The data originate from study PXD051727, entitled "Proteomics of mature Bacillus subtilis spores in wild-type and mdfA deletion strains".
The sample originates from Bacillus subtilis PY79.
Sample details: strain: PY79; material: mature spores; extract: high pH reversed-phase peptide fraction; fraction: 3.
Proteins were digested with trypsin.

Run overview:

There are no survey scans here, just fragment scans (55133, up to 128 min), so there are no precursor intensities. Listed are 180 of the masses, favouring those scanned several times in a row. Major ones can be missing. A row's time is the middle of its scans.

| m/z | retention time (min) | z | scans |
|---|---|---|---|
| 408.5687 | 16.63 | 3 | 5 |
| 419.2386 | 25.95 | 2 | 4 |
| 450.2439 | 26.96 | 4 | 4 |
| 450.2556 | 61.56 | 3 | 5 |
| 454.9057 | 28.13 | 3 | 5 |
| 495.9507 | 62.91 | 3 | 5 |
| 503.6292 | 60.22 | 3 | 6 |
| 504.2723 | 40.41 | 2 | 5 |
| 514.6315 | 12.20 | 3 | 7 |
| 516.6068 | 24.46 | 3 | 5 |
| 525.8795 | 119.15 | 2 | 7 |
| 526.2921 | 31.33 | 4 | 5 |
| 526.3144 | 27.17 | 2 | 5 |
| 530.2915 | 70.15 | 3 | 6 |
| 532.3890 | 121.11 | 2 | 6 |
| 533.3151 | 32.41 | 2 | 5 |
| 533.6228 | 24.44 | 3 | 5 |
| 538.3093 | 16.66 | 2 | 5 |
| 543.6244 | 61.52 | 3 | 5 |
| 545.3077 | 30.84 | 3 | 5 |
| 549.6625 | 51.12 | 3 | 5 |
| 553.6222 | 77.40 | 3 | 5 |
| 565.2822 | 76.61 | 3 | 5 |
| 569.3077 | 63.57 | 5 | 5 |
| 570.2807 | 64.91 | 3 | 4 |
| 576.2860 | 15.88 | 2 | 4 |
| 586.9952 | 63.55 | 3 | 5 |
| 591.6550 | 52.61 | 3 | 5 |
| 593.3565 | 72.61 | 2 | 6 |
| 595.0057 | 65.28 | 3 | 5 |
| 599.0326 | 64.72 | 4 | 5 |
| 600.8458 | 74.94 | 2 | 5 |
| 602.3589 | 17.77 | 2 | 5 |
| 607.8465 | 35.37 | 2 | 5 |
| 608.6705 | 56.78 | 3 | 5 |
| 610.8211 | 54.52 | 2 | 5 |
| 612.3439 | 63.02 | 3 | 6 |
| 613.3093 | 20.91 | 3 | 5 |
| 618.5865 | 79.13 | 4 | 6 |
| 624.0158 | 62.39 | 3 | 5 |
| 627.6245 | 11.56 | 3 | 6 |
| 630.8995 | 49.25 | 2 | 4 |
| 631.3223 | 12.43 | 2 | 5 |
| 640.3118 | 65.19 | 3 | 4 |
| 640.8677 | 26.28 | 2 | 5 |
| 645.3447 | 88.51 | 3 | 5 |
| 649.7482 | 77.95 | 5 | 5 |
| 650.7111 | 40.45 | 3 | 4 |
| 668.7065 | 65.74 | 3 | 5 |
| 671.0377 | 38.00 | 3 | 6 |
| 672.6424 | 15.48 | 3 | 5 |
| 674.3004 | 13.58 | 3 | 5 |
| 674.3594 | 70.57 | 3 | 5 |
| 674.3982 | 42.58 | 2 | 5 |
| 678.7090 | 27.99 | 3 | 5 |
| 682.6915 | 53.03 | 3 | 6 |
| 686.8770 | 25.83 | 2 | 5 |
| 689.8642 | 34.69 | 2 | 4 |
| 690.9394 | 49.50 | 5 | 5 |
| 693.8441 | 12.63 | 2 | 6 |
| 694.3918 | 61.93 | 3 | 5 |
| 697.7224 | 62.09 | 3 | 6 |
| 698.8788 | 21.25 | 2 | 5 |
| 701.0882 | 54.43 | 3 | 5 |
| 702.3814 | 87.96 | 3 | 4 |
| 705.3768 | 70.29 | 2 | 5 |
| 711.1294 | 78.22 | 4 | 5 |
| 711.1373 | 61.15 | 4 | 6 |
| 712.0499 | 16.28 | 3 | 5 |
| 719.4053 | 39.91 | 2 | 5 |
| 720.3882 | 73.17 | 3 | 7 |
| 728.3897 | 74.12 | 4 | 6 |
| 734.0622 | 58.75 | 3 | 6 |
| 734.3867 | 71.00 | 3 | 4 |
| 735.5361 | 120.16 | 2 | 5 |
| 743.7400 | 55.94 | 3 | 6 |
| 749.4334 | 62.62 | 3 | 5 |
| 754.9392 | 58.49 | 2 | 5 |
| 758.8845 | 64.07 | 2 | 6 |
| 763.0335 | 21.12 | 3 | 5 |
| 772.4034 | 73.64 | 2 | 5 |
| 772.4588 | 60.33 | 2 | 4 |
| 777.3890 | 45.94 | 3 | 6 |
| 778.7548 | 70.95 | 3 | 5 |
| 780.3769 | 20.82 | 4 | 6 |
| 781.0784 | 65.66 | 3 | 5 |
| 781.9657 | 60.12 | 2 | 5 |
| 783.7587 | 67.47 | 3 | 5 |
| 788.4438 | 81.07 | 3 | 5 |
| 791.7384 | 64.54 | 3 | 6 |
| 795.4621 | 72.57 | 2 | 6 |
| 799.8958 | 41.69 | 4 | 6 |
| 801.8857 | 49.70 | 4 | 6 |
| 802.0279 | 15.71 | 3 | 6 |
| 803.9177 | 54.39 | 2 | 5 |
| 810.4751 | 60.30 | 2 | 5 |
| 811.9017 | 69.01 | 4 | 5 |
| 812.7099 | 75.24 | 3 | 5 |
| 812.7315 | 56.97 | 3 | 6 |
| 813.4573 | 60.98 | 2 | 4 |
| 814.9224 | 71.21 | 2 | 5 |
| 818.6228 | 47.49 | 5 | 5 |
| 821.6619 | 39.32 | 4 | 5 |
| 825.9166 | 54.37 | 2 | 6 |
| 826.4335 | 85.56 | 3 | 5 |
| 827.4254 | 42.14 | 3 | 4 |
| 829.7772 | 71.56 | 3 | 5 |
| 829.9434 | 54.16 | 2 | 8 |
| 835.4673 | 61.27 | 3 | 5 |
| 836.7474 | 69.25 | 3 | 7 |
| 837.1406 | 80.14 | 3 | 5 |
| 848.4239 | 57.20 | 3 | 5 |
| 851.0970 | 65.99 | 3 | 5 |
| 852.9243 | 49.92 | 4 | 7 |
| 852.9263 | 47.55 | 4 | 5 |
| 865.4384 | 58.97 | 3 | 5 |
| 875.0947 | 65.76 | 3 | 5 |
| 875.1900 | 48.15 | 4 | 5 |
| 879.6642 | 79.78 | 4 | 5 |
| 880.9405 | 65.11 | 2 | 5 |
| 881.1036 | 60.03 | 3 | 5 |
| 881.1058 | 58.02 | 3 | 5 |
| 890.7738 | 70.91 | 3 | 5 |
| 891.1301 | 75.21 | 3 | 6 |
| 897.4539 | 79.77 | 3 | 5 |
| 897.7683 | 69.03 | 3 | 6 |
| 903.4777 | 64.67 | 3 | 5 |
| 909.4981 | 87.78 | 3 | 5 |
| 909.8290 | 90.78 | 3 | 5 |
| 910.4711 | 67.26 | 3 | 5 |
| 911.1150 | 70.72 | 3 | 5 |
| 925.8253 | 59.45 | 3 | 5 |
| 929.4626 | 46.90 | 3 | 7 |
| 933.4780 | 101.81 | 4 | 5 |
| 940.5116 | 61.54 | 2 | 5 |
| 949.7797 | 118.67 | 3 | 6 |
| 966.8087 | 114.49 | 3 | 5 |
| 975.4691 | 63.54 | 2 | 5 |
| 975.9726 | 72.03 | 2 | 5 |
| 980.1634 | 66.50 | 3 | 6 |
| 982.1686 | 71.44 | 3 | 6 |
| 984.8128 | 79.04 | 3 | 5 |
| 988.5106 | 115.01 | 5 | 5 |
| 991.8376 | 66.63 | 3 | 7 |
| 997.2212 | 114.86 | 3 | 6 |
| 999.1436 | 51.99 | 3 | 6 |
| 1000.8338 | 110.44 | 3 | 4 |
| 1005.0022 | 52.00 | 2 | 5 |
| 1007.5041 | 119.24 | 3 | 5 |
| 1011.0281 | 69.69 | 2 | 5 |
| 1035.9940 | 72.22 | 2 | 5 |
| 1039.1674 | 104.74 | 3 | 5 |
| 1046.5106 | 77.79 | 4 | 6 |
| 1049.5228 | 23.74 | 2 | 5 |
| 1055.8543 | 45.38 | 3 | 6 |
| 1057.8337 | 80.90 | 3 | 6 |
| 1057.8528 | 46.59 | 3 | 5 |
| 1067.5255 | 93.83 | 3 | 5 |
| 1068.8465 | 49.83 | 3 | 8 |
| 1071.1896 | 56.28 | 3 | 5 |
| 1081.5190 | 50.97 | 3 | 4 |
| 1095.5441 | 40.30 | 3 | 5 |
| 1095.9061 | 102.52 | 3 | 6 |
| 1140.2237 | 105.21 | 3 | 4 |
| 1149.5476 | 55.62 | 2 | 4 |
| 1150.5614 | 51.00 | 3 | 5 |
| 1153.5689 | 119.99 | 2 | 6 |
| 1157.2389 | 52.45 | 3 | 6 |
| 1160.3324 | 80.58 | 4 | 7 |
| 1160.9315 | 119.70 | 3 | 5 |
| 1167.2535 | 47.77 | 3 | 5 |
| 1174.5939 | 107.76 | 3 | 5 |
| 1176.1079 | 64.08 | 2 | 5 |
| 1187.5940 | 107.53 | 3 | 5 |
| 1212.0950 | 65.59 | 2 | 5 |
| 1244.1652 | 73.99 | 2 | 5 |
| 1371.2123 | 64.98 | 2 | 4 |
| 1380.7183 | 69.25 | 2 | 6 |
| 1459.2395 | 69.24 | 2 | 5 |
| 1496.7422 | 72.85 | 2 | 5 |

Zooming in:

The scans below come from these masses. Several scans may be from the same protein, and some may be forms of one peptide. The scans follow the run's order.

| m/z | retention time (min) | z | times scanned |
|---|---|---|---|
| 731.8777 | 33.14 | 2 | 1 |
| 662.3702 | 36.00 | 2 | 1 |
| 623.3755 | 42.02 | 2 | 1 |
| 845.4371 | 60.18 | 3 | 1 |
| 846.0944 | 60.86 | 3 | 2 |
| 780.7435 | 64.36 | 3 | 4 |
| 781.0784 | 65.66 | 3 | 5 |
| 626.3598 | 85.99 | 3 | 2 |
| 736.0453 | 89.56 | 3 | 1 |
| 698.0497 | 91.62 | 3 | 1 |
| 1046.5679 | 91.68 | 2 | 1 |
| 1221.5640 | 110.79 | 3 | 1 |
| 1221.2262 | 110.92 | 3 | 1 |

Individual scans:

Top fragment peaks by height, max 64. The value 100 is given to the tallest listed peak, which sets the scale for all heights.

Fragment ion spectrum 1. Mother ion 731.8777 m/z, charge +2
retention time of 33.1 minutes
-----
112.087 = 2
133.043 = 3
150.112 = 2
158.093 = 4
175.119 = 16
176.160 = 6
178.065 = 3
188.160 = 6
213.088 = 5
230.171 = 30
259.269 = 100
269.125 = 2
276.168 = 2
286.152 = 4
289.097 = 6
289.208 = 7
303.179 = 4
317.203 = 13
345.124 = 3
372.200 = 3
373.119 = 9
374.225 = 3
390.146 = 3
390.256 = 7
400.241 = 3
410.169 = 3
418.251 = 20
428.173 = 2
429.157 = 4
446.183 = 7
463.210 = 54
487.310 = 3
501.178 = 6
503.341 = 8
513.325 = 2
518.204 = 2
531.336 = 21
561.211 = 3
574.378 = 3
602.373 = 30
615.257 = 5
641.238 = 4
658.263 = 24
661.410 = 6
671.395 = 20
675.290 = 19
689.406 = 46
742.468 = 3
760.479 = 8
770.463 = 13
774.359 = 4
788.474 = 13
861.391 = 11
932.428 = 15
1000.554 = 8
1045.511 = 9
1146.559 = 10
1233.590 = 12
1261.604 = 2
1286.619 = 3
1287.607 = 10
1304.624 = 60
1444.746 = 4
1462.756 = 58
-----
Peak annotations:
mz,ion
175.119,y1 +R
303.179,y2 +Q
463.210,y3 +C(cam)
675.290,y5 +PD
774.359,y6 +V
861.391,y7 +S
932.428,y8 +A
1045.511,y9 +L
1146.559,y10 +T
317.203,b1 +(tmt)-S
418.251,b2 +T
531.336,b3 +L
602.373,b4 +A
689.406,b5 +S
788.474,b6 +V
1000.554,b8 +PD
158.093,y1-NH3
286.152,y2-NH3
446.183,y3-NH3
561.211,y4-NH3
658.263,y5-NH3
400.241,b2-H2O
513.325,b3-H2O
671.395,b5-H2O
770.463,b6-H2O
289.208,a1
390.256,a2
503.341,a3
574.378,a4
661.410,a5
760.479,a6
1462.756,parent
213.088,internal PD
289.097,internal C(cam)Q
373.119,internal PDC(cam)
501.178,internal PDC(cam)Q
112.087,immonium R-NH3
133.043,immonium C(cam)
230.171,tag ion
Leading candidate: (tmt)-STLASVPDC(cam)QR
Confidence: 99%
Next best: -
Protein: Putative RNA methyltransferase YpsC (ypsC, P50840)

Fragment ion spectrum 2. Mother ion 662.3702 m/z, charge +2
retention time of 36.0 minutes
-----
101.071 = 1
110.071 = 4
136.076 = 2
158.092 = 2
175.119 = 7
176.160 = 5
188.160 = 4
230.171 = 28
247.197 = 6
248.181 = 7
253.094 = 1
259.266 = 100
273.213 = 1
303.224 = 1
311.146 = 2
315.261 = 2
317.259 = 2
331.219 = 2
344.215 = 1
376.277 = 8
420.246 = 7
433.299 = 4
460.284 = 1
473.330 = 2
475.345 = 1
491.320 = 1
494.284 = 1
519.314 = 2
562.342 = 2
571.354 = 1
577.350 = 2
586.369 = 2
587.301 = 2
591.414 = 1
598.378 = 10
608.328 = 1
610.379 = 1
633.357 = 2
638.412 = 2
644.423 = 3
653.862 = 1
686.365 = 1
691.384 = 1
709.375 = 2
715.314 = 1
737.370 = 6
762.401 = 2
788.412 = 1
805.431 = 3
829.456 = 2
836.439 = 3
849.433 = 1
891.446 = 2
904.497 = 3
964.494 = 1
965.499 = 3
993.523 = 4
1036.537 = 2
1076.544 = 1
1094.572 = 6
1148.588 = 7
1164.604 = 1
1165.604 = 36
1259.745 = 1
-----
Peak annotations:
mz,ion
175.119,y1 +R
586.369,y5
829.456,y8 +GGE
331.219,b1 +(tmt)-T
494.284,b2 +Y
608.328,b4 +GG
737.370,b5 +E
836.439,b6 +V
964.494,b7 +Q
158.092,y1-NH3
303.224,a1
709.375,a5
101.071,immonium Q
136.076,immonium Y
230.171,tag ion
965.499,b7 13C
Leading candidate: (tmt)-TYGGEVQAIR isolated at M+1
Confidence: 85%
Next best: -
Protein: Oligopeptide transport ATP-binding protein OppD (oppD, P24136)

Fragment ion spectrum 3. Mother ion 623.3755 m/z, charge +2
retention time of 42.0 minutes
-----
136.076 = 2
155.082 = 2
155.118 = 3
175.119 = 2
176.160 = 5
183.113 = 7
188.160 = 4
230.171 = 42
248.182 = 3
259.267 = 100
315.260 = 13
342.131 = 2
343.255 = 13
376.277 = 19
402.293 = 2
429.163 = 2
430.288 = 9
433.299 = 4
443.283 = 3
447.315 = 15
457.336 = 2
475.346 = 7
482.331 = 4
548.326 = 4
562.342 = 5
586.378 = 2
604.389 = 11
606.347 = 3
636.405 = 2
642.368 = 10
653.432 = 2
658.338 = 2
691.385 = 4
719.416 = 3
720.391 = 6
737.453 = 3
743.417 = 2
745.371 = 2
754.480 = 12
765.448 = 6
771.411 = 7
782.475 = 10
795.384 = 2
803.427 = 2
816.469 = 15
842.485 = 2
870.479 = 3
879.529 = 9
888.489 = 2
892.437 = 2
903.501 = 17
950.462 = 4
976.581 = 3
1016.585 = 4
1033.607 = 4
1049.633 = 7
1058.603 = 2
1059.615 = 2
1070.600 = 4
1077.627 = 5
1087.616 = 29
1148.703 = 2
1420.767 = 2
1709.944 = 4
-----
Peak annotations:
mz,ion
376.277,y1 +K(tmt)
475.346,y2 +V
604.389,y3 +E
719.416,y4 +D
816.469,y5 +P
903.501,y6 +S
343.255,b1 +(tmt)-I
430.288,b2 +S
642.368,b4 +PD
771.411,b5 +E
870.479,b6 +V
457.336,y2-H2O
586.378,y3-H2O
315.260,a1
402.293,a2
743.417,a5
842.485,a6
342.131,internal PDE
429.163,internal SPDE
230.171,tag ion
Leading candidate: (tmt)-ISPDEVK(tmt)
Confidence: 50%
Next best: (tmt)-LSPDEVK(tmt), probability 50%
Protein: tRNA pseudouridine synthase A (truA, P70973)

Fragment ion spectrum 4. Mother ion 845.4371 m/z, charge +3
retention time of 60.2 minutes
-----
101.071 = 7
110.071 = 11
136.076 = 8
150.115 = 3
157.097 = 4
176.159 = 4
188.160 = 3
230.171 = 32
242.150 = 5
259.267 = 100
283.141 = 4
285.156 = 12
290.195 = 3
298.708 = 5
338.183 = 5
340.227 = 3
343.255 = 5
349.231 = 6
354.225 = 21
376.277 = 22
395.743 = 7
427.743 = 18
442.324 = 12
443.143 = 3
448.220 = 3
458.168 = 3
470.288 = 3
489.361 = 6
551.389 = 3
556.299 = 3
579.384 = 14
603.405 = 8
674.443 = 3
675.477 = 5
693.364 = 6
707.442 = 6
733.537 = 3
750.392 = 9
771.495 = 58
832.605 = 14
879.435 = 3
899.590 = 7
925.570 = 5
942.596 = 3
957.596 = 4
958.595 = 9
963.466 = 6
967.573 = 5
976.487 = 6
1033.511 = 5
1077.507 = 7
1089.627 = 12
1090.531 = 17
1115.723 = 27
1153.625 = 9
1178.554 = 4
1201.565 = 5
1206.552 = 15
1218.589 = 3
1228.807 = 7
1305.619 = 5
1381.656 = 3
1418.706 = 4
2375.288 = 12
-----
Peak annotations:
mz,ion
693.364,y6
750.392,y7 +G
879.435,y8 +E
976.487,y9 +P
1033.511,y10 +G
1090.531,y11 +G
1218.589,y12 +Q
1381.656,y13 +Y
343.255,b1 +(tmt)-L
442.324,b2 +V
579.384,b3 +H
290.195,b3^2
707.442,b4 +Q
354.225,b4^2
427.743,b5^2 +M(ox)
1153.625,b8 +LAD
1201.565,y12-NH3
1089.627,b8-CH4SO
551.389,a3
101.071,immonium Q
110.071,immonium H
136.076,immonium Y
230.171,tag ion
Leading candidate: (tmt)-LVHQM(ox)LADYQGGPEGGQGYLR
Confidence: 90%
Next best: -
Protein: Uncharacterized protein YvnB (yvnB, O34986)

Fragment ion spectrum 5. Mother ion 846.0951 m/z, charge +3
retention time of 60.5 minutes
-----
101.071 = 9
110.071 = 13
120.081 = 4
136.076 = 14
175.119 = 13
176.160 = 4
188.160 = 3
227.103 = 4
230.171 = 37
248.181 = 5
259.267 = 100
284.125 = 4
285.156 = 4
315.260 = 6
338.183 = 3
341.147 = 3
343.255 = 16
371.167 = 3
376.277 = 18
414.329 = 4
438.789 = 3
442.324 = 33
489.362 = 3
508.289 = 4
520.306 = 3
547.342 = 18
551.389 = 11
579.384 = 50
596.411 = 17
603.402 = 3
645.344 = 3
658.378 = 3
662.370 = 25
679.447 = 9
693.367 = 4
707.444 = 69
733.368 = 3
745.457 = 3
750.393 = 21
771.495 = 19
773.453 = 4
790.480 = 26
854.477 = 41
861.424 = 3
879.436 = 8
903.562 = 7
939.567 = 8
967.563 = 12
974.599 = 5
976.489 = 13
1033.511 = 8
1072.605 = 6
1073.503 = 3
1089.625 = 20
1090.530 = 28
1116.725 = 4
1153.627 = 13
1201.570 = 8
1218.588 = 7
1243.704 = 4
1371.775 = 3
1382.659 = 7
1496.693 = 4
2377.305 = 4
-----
Peak annotations:
mz,ion
175.119,y1 +R
508.289,y4 +GYL
693.367,y6 +GQ
750.393,y7 +G
879.436,y8 +E
976.489,y9 +P
1033.511,y10 +G
1090.530,y11 +G
1218.588,y12 +Q
1496.693,y14 +DY
343.255,b1 +(tmt)-L
442.324,b2 +V
579.384,b3 +H
707.444,b4 +Q
854.477,b5 +M(ox)
967.563,b6 +L
1153.627,b8 +AD
733.368,y7-NH3
861.424,y8-H2O
1073.503,y11-NH3
1201.570,y12-NH3
790.480,b5-CH4SO
903.562,b6-CH4SO
974.599,b7-CH4SO
1089.625,b8-CH4SO
315.260,a1
414.329,a2
551.389,a3
679.447,a4
939.567,a6
227.103,internal PE
284.125,internal GPE
341.147,internal GGPE
101.071,immonium Q
110.071,immonium H
136.076,immonium Y
230.171,tag ion
Leading candidate: (tmt)-LVHQM(ox)LADYQGGPEGGQGYLR isolated at M+2
Confidence: 99%
Next best: -
Protein: Uncharacterized protein YvnB (yvnB, O34986)

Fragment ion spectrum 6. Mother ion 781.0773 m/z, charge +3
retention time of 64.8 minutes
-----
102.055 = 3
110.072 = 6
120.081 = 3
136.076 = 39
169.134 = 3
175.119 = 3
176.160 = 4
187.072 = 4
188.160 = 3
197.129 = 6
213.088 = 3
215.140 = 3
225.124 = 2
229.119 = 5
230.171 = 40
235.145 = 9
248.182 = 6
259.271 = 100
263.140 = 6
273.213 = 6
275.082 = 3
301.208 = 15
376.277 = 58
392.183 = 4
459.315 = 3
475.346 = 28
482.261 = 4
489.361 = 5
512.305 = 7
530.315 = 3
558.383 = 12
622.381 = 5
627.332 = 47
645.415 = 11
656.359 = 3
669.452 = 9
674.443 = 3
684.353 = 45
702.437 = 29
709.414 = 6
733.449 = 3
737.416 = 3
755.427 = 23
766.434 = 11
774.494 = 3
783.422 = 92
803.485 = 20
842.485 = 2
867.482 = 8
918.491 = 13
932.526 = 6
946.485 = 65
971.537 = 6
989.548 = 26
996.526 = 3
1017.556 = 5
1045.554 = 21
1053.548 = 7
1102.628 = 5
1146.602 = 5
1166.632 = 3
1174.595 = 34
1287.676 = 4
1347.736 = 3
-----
Peak annotations:
mz,ion
376.277,y1 +K(tmt)
475.346,y2 +V
622.381,y3 +M(ox)
709.414,y4 +S
766.434,y5 +G
867.482,y6 +T
996.526,y7 +E
1053.548,y8 +G
1166.632,y9 +I
301.208,b1 +(tmt)-A
512.305,b3 +PN
627.332,b4 +N(deam)
684.353,b5 +G
783.422,b6 +V
946.485,b7 +Y
1045.554,b8 +V
1174.595,b9 +E
1287.676,b10 +I
558.383,y3-CH4SO
645.415,y4-CH4SO
702.437,y5-CH4SO
803.485,y6-CH4SO
932.526,y7-CH4SO
989.548,y8-CH4SO
1102.628,y9-CH4SO
273.213,a1
656.359,a5
755.427,a6
918.491,a7
1017.556,a8
1146.602,a9
187.072,internal GE
229.119,internal VE
235.145,internal VY-CO
263.140,internal VY
392.183,internal YVE
102.055,immonium E
136.076,immonium Y
230.171,tag ion
Leading candidate: (tmt)-APNN(deam)GVYVEIGETGSM(ox)VK(tmt) isolated at M+1
Confidence: 90%
Next best: -
Protein: Uncharacterized protein YjzC (yjzC, O34585)

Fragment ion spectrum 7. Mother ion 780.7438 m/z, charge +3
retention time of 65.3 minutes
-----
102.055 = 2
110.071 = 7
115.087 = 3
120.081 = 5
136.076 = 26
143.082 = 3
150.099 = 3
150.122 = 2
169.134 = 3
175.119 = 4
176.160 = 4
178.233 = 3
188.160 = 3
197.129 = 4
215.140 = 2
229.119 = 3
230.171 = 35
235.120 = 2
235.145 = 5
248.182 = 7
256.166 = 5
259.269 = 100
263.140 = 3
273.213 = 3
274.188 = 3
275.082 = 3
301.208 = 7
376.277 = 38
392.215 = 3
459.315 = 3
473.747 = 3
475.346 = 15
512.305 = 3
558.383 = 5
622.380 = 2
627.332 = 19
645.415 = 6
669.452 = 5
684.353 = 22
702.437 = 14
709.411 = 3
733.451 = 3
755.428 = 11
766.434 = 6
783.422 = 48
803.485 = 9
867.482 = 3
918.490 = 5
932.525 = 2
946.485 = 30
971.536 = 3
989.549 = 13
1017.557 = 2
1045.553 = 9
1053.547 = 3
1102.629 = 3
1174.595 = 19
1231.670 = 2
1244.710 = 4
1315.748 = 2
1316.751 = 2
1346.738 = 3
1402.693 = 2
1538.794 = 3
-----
Peak annotations:
mz,ion
376.277,y1 +K(tmt)
475.346,y2 +V
622.380,y3 +M(ox)
709.411,y4 +S
766.434,y5 +G
867.482,y6 +T
1053.547,y8 +GE
301.208,b1 +(tmt)-A
512.305,b3 +PN
627.332,b4 +N(deam)
684.353,b5 +G
783.422,b6 +V
946.485,b7 +Y
1045.553,b8 +V
1174.595,b9 +E
558.383,y3-CH4SO
645.415,y4-CH4SO
702.437,y5-CH4SO
803.485,y6-CH4SO
932.525,y7-CH4SO
989.549,y8-CH4SO
1102.629,y9-CH4SO
1231.670,y10-CH4SO
273.213,a1
755.428,a6
918.490,a7
1017.557,a8
229.119,internal VE
235.145,internal VY-CO
263.140,internal VY
102.055,immonium E
136.076,immonium Y
230.171,tag ion
Leading candidate: (tmt)-APNN(deam)GVYVEIGETGSM(ox)VK(tmt)
Confidence: 98%
Next best: -
Protein: Uncharacterized protein YjzC (yjzC, O34585)

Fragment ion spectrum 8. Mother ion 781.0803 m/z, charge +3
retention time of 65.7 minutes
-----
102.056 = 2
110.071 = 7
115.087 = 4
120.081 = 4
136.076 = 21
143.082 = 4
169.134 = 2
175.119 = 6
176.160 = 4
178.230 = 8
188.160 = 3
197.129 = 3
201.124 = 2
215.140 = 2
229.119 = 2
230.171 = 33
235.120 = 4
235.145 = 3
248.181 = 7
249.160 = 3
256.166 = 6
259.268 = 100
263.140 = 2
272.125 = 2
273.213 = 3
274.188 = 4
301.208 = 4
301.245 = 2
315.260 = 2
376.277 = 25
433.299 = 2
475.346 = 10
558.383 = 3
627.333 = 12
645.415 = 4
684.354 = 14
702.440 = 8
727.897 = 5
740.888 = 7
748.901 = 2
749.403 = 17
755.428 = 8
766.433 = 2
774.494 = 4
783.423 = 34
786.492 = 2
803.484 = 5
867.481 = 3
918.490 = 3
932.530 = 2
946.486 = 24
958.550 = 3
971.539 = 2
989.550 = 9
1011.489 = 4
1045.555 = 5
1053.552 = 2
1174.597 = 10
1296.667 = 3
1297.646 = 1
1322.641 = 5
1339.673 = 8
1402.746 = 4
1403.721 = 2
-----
Peak annotations:
mz,ion
376.277,y1 +K(tmt)
475.346,y2 +V
766.433,y5 +GSM(ox)
867.481,y6 +T
1053.552,y8 +GE
301.208,b1 +(tmt)-A
627.333,b4 +PNN(deam)
684.354,b5 +G
783.423,b6 +V
946.486,b7 +Y
1045.555,b8 +V
1174.597,b9 +E
558.383,y3-CH4SO
645.415,y4-CH4SO
702.440,y5-CH4SO
749.403,y5-NH3
803.484,y6-CH4SO
932.530,y7-CH4SO
989.550,y8-CH4SO
273.213,a1
755.428,a6
918.490,a7
272.125,internal N(deam)GV
102.056,immonium E
136.076,immonium Y
230.171,tag ion
Leading candidate: (tmt)-APNN(deam)GVYVEIGETGSM(ox)VK(tmt) isolated at M+1
Confidence: 60%
Next best: (tmt)-APN(deam)NGVYVEIGETGSM(ox)VK(tmt) isolated at M+1, probability 5%
Protein: Uncharacterized protein YjzC (yjzC, O34585), if the peptide is right

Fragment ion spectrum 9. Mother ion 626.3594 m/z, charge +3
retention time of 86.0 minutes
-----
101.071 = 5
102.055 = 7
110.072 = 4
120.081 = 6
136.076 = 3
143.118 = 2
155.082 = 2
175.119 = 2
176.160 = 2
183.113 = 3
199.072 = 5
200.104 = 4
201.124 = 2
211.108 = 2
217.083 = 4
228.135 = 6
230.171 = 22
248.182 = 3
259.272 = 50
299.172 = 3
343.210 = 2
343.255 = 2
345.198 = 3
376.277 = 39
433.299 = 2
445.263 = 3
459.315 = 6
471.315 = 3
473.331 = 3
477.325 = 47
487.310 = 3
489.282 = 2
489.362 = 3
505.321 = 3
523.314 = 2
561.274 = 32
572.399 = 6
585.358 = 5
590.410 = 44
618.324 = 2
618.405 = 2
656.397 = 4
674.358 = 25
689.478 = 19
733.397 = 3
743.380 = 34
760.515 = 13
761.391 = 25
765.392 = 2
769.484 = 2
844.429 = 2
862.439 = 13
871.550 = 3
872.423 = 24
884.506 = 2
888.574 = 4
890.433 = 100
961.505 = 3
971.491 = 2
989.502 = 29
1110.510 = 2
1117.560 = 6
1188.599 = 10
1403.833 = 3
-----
Peak annotations:
mz,ion
376.277,y1 +K(tmt)
477.325,y2 +T
590.410,y3 +L
689.478,y4 +V
760.515,y5 +A
888.574,y6 +Q
345.198,b1 +(tmt)-D
561.274,b3 +TD
674.358,b4 +L
761.391,b5 +S
890.433,b6 +E
989.502,b7 +V
1117.560,b8 +Q
1188.599,b9 +A
459.315,y2-H2O
572.399,y3-H2O
871.550,y6-NH3
743.380,b5-H2O
872.423,b6-H2O
971.491,b7-H2O
733.397,a5
862.439,a6
961.505,a7
183.113,internal LS-H2O
199.072,internal TD-H2O
200.104,internal QA
201.124,internal LS
217.083,internal TD
228.135,internal VQ
299.172,internal VQA
101.071,immonium Q
102.055,immonium E
230.171,tag ion
Leading candidate: (tmt)-DTDLSEVQAVLTK(tmt)
Confidence: 99%
Next best: -
Protein: Uncharacterized protein YozO (yozO, O31847)

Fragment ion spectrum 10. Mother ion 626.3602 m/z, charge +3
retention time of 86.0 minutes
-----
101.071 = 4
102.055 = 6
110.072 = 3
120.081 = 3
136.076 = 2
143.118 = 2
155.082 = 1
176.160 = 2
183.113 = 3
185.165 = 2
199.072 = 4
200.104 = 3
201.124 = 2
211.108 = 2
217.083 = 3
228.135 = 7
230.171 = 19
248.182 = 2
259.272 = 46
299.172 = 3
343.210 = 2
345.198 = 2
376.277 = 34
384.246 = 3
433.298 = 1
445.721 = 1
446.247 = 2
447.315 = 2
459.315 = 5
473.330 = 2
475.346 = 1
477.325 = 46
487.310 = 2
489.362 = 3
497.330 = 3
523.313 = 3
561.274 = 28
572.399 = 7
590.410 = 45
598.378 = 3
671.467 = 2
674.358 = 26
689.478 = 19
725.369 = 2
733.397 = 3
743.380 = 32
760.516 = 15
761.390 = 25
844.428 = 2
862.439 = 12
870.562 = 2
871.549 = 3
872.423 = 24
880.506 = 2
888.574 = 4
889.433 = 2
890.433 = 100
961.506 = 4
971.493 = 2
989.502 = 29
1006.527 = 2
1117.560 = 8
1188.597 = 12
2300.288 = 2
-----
The same precursor as scan 9 and at about the same time. The peaks in common include that scan's b8, b9, y1, y2, y3, y4, y5 and y6.
Peak annotations:
mz,ion
376.277,y1 +K(tmt)
477.325,y2 +T
590.410,y3 +L
689.478,y4 +V
760.516,y5 +A
888.574,y6 +Q
345.198,b1 +(tmt)-D
446.247,b2 +T
561.274,b3 +D
674.358,b4 +L
761.390,b5 +S
890.433,b6 +E
989.502,b7 +V
1117.560,b8 +Q
1188.597,b9 +A
459.315,y2-H2O
572.399,y3-H2O
671.467,y4-H2O
870.562,y6-H2O
871.549,y6-NH3
743.380,b5-H2O
872.423,b6-H2O
971.493,b7-H2O
733.397,a5
862.439,a6
961.506,a7
183.113,internal LS-H2O
199.072,internal TD-H2O
200.104,internal QA
201.124,internal LS
217.083,internal TD
228.135,internal VQ
299.172,internal VQA
101.071,immonium Q
102.055,immonium E
230.171,tag ion
Leading candidate: (tmt)-DTDLSEVQAVLTK(tmt)
Confidence: 99%
Next best: -
Protein: Uncharacterized protein YozO (yozO, O31847)

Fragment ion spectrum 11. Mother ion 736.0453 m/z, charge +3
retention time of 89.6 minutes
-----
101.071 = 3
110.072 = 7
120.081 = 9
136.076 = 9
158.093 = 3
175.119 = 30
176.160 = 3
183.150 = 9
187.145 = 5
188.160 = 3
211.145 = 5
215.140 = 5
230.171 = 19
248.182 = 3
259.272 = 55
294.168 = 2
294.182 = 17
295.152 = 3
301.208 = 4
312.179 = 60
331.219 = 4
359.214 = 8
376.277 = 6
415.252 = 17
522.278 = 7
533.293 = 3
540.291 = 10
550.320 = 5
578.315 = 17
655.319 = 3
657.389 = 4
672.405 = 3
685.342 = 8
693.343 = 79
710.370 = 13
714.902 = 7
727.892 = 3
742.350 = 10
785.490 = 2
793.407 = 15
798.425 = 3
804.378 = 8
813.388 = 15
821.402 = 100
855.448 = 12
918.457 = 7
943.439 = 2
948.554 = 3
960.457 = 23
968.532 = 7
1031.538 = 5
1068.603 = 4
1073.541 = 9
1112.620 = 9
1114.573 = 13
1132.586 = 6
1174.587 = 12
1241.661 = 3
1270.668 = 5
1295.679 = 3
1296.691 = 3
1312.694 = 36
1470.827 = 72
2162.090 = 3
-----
Peak annotations:
mz,ion
175.119,y1 +R
312.179,y2 +H
540.291,y4 +ID
655.319,y5 +D
742.350,y6 +S
813.388,y7 +A
960.457,y8 +F
1073.541,y9 +I
1174.587,y10 +T
301.208,b1 +(tmt)-A
415.252,b2 +N
578.315,b3 +Y
693.343,b4 +D
821.402,b5 +Q
918.457,b6 +P
1031.538,b7 +L
1132.586,b8 +T
158.093,y1-NH3
294.168,y2-H2O
295.152,y2-NH3
522.278,y4-H2O
804.378,b5-NH3
1114.573,b8-H2O
550.320,a3
793.407,a5
183.150,internal PL-CO
187.145,internal LT-CO
211.145,internal PL
215.140,internal LT
101.071,immonium Q
110.072,immonium H
120.081,immonium F
136.076,immonium Y
230.171,tag ion
Leading candidate: (tmt)-ANYDQPLTIFASDIDHR isolated at M+1
Confidence: 99%
Next best: -
Protein: Putative RNA methyltransferase YpsC (ypsC, P50840)

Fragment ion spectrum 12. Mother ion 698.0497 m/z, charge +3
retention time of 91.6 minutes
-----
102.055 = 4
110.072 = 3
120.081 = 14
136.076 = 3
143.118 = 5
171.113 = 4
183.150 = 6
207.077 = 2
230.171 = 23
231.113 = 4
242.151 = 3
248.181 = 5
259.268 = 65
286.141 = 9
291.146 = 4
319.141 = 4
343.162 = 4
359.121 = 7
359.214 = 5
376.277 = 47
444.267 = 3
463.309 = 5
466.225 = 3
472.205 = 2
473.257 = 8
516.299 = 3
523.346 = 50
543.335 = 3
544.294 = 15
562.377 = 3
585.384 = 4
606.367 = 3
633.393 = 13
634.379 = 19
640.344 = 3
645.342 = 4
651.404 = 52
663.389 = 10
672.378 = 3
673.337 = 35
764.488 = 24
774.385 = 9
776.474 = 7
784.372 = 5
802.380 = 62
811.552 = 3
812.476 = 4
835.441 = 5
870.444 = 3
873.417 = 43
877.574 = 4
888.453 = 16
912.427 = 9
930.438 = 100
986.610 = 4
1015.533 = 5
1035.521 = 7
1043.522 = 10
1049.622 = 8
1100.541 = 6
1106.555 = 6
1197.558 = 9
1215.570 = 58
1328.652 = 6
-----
Peak annotations:
mz,ion
376.277,y1 +K(tmt)
523.346,y2 +F
651.404,y3 +Q
764.488,y4 +I
877.574,y5 +L
1049.622,y7 +GD
359.214,b1 +(tmt)-E
473.257,b2 +N
544.294,b3 +A
673.337,b4 +E
802.380,b5 +E
873.417,b6 +A
930.438,b7 +G
1043.522,b8 +L
1100.541,b9 +G
1215.570,b10 +D
1328.652,b11 +L
633.393,y3-H2O
634.379,y3-NH3
784.372,b5-H2O
912.427,b7-H2O
1197.558,b10-H2O
516.299,a3
645.342,a4
774.385,a5
1015.533,a8
143.118,internal GL-CO
171.113,internal GL
242.151,internal IQ
286.141,internal LGD
343.162,internal GLGD
102.055,immonium E
120.081,immonium F
230.171,tag ion
Leading candidate: (tmt)-ENAEEAGLGDLIQFK(tmt)
Confidence: 99%
Next best: -
Protein: Putative RNA methyltransferase YpsC (ypsC, P50840)
Likely also present: (tmt)-VDVESEFAPIIGTEK(tmt) (3+), giving b2 444.267, b3 543.335, y3 606.367, y4 663.389, b4 672.378, y5 776.474, b6 888.453, y7 986.610, b7 1035.521, b8 1106.555

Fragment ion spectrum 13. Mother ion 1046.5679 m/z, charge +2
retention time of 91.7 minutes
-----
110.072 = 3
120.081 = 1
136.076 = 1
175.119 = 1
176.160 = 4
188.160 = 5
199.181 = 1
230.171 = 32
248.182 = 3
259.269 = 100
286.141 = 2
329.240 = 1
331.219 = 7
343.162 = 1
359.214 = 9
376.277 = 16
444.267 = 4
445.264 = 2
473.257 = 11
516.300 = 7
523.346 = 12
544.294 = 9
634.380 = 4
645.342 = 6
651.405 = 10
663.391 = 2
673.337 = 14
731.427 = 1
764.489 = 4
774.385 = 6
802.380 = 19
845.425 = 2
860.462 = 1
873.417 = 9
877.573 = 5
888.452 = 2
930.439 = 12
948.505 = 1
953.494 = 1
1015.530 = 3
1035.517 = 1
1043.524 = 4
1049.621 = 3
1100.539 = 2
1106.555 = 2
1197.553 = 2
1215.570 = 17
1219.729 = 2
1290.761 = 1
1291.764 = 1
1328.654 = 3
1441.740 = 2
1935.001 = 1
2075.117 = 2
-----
The same neutral mass as scan 12, at another charge and at about the same time. The peaks in common include scan 12's b10, b11, y1, y2, y3, y4, y5 and y7.
Peak annotations:
mz,ion
376.277,y1 +K(tmt)
523.346,y2 +F
651.405,y3 +Q
764.489,y4 +I
877.573,y5 +L
1049.621,y7 +GD
1219.729,y9 +GL
1290.761,y10 +A
359.214,b1 +(tmt)-E
473.257,b2 +N
544.294,b3 +A
673.337,b4 +E
802.380,b5 +E
873.417,b6 +A
930.439,b7 +G
1043.524,b8 +L
1100.539,b9 +G
1215.570,b10 +D
1328.654,b11 +L
1441.740,b12 +I
634.380,y3-NH3
1197.553,b10-H2O
331.219,a1
445.264,a2
516.300,a3
645.342,a4
774.385,a5
845.425,a6
1015.530,a8
286.141,internal LGD
343.162,internal GLGD
120.081,immonium F
230.171,tag ion
1291.764,y10 13C
Leading candidate: (tmt)-ENAEEAGLGDLIQFK(tmt)
Confidence: 99%
Next best: -
Protein: Putative RNA methyltransferase YpsC (ypsC, P50840)
Likely also present: (tmt)-VDVESEFAPIIGTEK(tmt) (2+), giving b2 444.267, y4 663.391, b6 888.452, b7 1035.517, b8 1106.555

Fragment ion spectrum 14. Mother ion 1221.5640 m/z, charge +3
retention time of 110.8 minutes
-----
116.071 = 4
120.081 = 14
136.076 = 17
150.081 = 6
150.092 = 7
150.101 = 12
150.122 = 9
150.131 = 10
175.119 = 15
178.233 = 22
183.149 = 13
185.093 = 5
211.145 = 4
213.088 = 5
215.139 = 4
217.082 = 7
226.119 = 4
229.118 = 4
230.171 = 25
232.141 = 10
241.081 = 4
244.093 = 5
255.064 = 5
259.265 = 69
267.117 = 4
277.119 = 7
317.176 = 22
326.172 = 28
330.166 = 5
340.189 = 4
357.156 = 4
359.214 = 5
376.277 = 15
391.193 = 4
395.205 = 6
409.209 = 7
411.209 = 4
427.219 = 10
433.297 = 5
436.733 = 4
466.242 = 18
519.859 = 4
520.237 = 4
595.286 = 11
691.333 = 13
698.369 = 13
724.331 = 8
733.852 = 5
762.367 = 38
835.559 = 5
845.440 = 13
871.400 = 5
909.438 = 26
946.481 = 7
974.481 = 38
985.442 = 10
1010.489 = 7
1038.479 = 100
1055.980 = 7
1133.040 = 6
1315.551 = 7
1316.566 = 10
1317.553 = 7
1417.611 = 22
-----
Peak annotations:
mz,ion
175.119,y1 +R
232.141,y2 +G
395.205,y3 +Y
466.242,y4 +A
595.286,y5 +E
724.331,y6 +E
871.400,y7 +F
985.442,y8 +N
1315.551,y11 +SNE
359.214,b1 +(tmt)-E
691.333,b4 +M(ox)GQ
762.367,b5 +A
909.438,b6 +F
1038.479,b7 +E
698.369,b5-CH4SO
845.440,b6-CH4SO
974.481,b7-CH4SO
1010.489,a7
326.172,internal PLD
330.166,internal LDT
340.189,internal EPL
427.219,internal PLDT
120.081,immonium F
136.076,immonium Y
230.171,tag ion
1316.566,y11 13C
Leading candidate: (tmt)-EM(ox)GQAFEPLDTWSVYMLTSNENFEEAYGR isolated at M+3
Confidence: 85%
Next best: (tmt)-EM(ox)GQAFEPLDTWSVYMLTSN(deam)ENFEEAYGR isolated at M+2, probability 10%
Protein: Putative RNA methyltransferase YpsC (ypsC, P50840)

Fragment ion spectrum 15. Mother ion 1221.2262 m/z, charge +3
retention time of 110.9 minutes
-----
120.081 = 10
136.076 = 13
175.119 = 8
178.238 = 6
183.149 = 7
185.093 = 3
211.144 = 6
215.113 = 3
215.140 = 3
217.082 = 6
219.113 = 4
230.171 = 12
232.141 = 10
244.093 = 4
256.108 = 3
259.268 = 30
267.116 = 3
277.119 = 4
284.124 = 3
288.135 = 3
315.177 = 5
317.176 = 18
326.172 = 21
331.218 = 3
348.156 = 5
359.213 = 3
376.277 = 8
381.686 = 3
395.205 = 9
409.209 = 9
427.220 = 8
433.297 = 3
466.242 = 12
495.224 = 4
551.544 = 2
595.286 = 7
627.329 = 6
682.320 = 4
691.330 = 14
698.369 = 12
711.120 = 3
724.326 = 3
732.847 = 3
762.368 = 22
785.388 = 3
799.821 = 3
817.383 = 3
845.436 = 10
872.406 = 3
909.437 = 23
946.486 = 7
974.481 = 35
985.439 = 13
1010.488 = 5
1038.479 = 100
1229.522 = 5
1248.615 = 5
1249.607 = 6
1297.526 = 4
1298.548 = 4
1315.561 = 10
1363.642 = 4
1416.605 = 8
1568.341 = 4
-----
Peak annotations:
mz,ion
175.119,y1 +R
232.141,y2 +G
395.205,y3 +Y
466.242,y4 +A
595.286,y5 +E
724.326,y6 +E
985.439,y8 +NF
1315.561,y11 +SNE
1416.605,y12 +T
359.213,b1 +(tmt)-E
691.330,b4 +M(ox)GQ
762.368,b5 +A
909.437,b6 +F
1038.479,b7 +E
1248.615,b9 +PL
1363.642,b10 +D
215.113,y2-NH3
627.329,b4-CH4SO
698.369,b5-CH4SO
845.436,b6-CH4SO
974.481,b7-CH4SO
331.218,a1
1010.488,a7
183.149,internal PL-CO
211.144,internal PL
215.140,internal LT
217.082,internal DT
219.113,internal AF
244.093,internal NE
277.119,internal FE
288.135,internal TW
326.172,internal PLD
348.156,internal AFE
427.220,internal PLDT
120.081,immonium F
136.076,immonium Y
230.171,tag ion
Leading candidate: (tmt)-EM(ox)GQAFEPLDTWSVYMLTSNENFEEAYGR isolated at M+2
Confidence: 99%
Next best: -
Protein: Putative RNA methyltransferase YpsC (ypsC, P50840)

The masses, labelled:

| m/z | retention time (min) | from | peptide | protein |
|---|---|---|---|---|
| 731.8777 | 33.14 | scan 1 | (tmt)-STLASVPDC(cam)QR | ypsC |
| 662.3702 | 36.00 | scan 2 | (tmt)-TYGGEVQAIR isolated at M+1 | oppD |
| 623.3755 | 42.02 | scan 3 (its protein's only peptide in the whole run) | (tmt)-ISPDEVK(tmt) (I or L uncertain) | truA (rests on one peptide) |
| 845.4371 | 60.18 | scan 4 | (tmt)-LVHQM(ox)LADYQGGPEGGQGYLR | yvnB |
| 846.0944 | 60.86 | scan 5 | (tmt)-LVHQM(ox)LADYQGGPEGGQGYLR isolated at M+2 | yvnB |
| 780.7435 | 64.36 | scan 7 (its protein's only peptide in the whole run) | (tmt)-APNN(deam)GVYVEIGETGSM(ox)VK(tmt) | yjzC (rests on one peptide) |
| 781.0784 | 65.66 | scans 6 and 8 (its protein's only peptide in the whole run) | (tmt)-APNN(deam)GVYVEIGETGSM(ox)VK(tmt) isolated at M+1 | yjzC (rests on one peptide) |
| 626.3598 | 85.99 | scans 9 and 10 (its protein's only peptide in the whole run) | (tmt)-DTDLSEVQAVLTK(tmt) | yozO (rests on one peptide) |
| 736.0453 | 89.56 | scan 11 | (tmt)-ANYDQPLTIFASDIDHR isolated at M+1 | ypsC |
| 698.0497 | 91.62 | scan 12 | (tmt)-ENAEEAGLGDLIQFK(tmt) | ypsC |
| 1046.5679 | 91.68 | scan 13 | (tmt)-ENAEEAGLGDLIQFK(tmt) | ypsC |
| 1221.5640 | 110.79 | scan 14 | (tmt)-EM(ox)GQAFEPLDTWSVYMLTSNENFEEAYGR isolated at M+3 | ypsC |
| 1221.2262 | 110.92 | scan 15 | (tmt)-EM(ox)GQAFEPLDTWSVYMLTSNENFEEAYGR isolated at M+2 | ypsC |

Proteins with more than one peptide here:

- Scans 1, 11, 12, 13, 14 and 15: 4 peptides of Putative RNA methyltransferase YpsC (ypsC, P50840). These scans cover residues 101-111, 248-264, 271-285 and 323-351 of its 385 residues.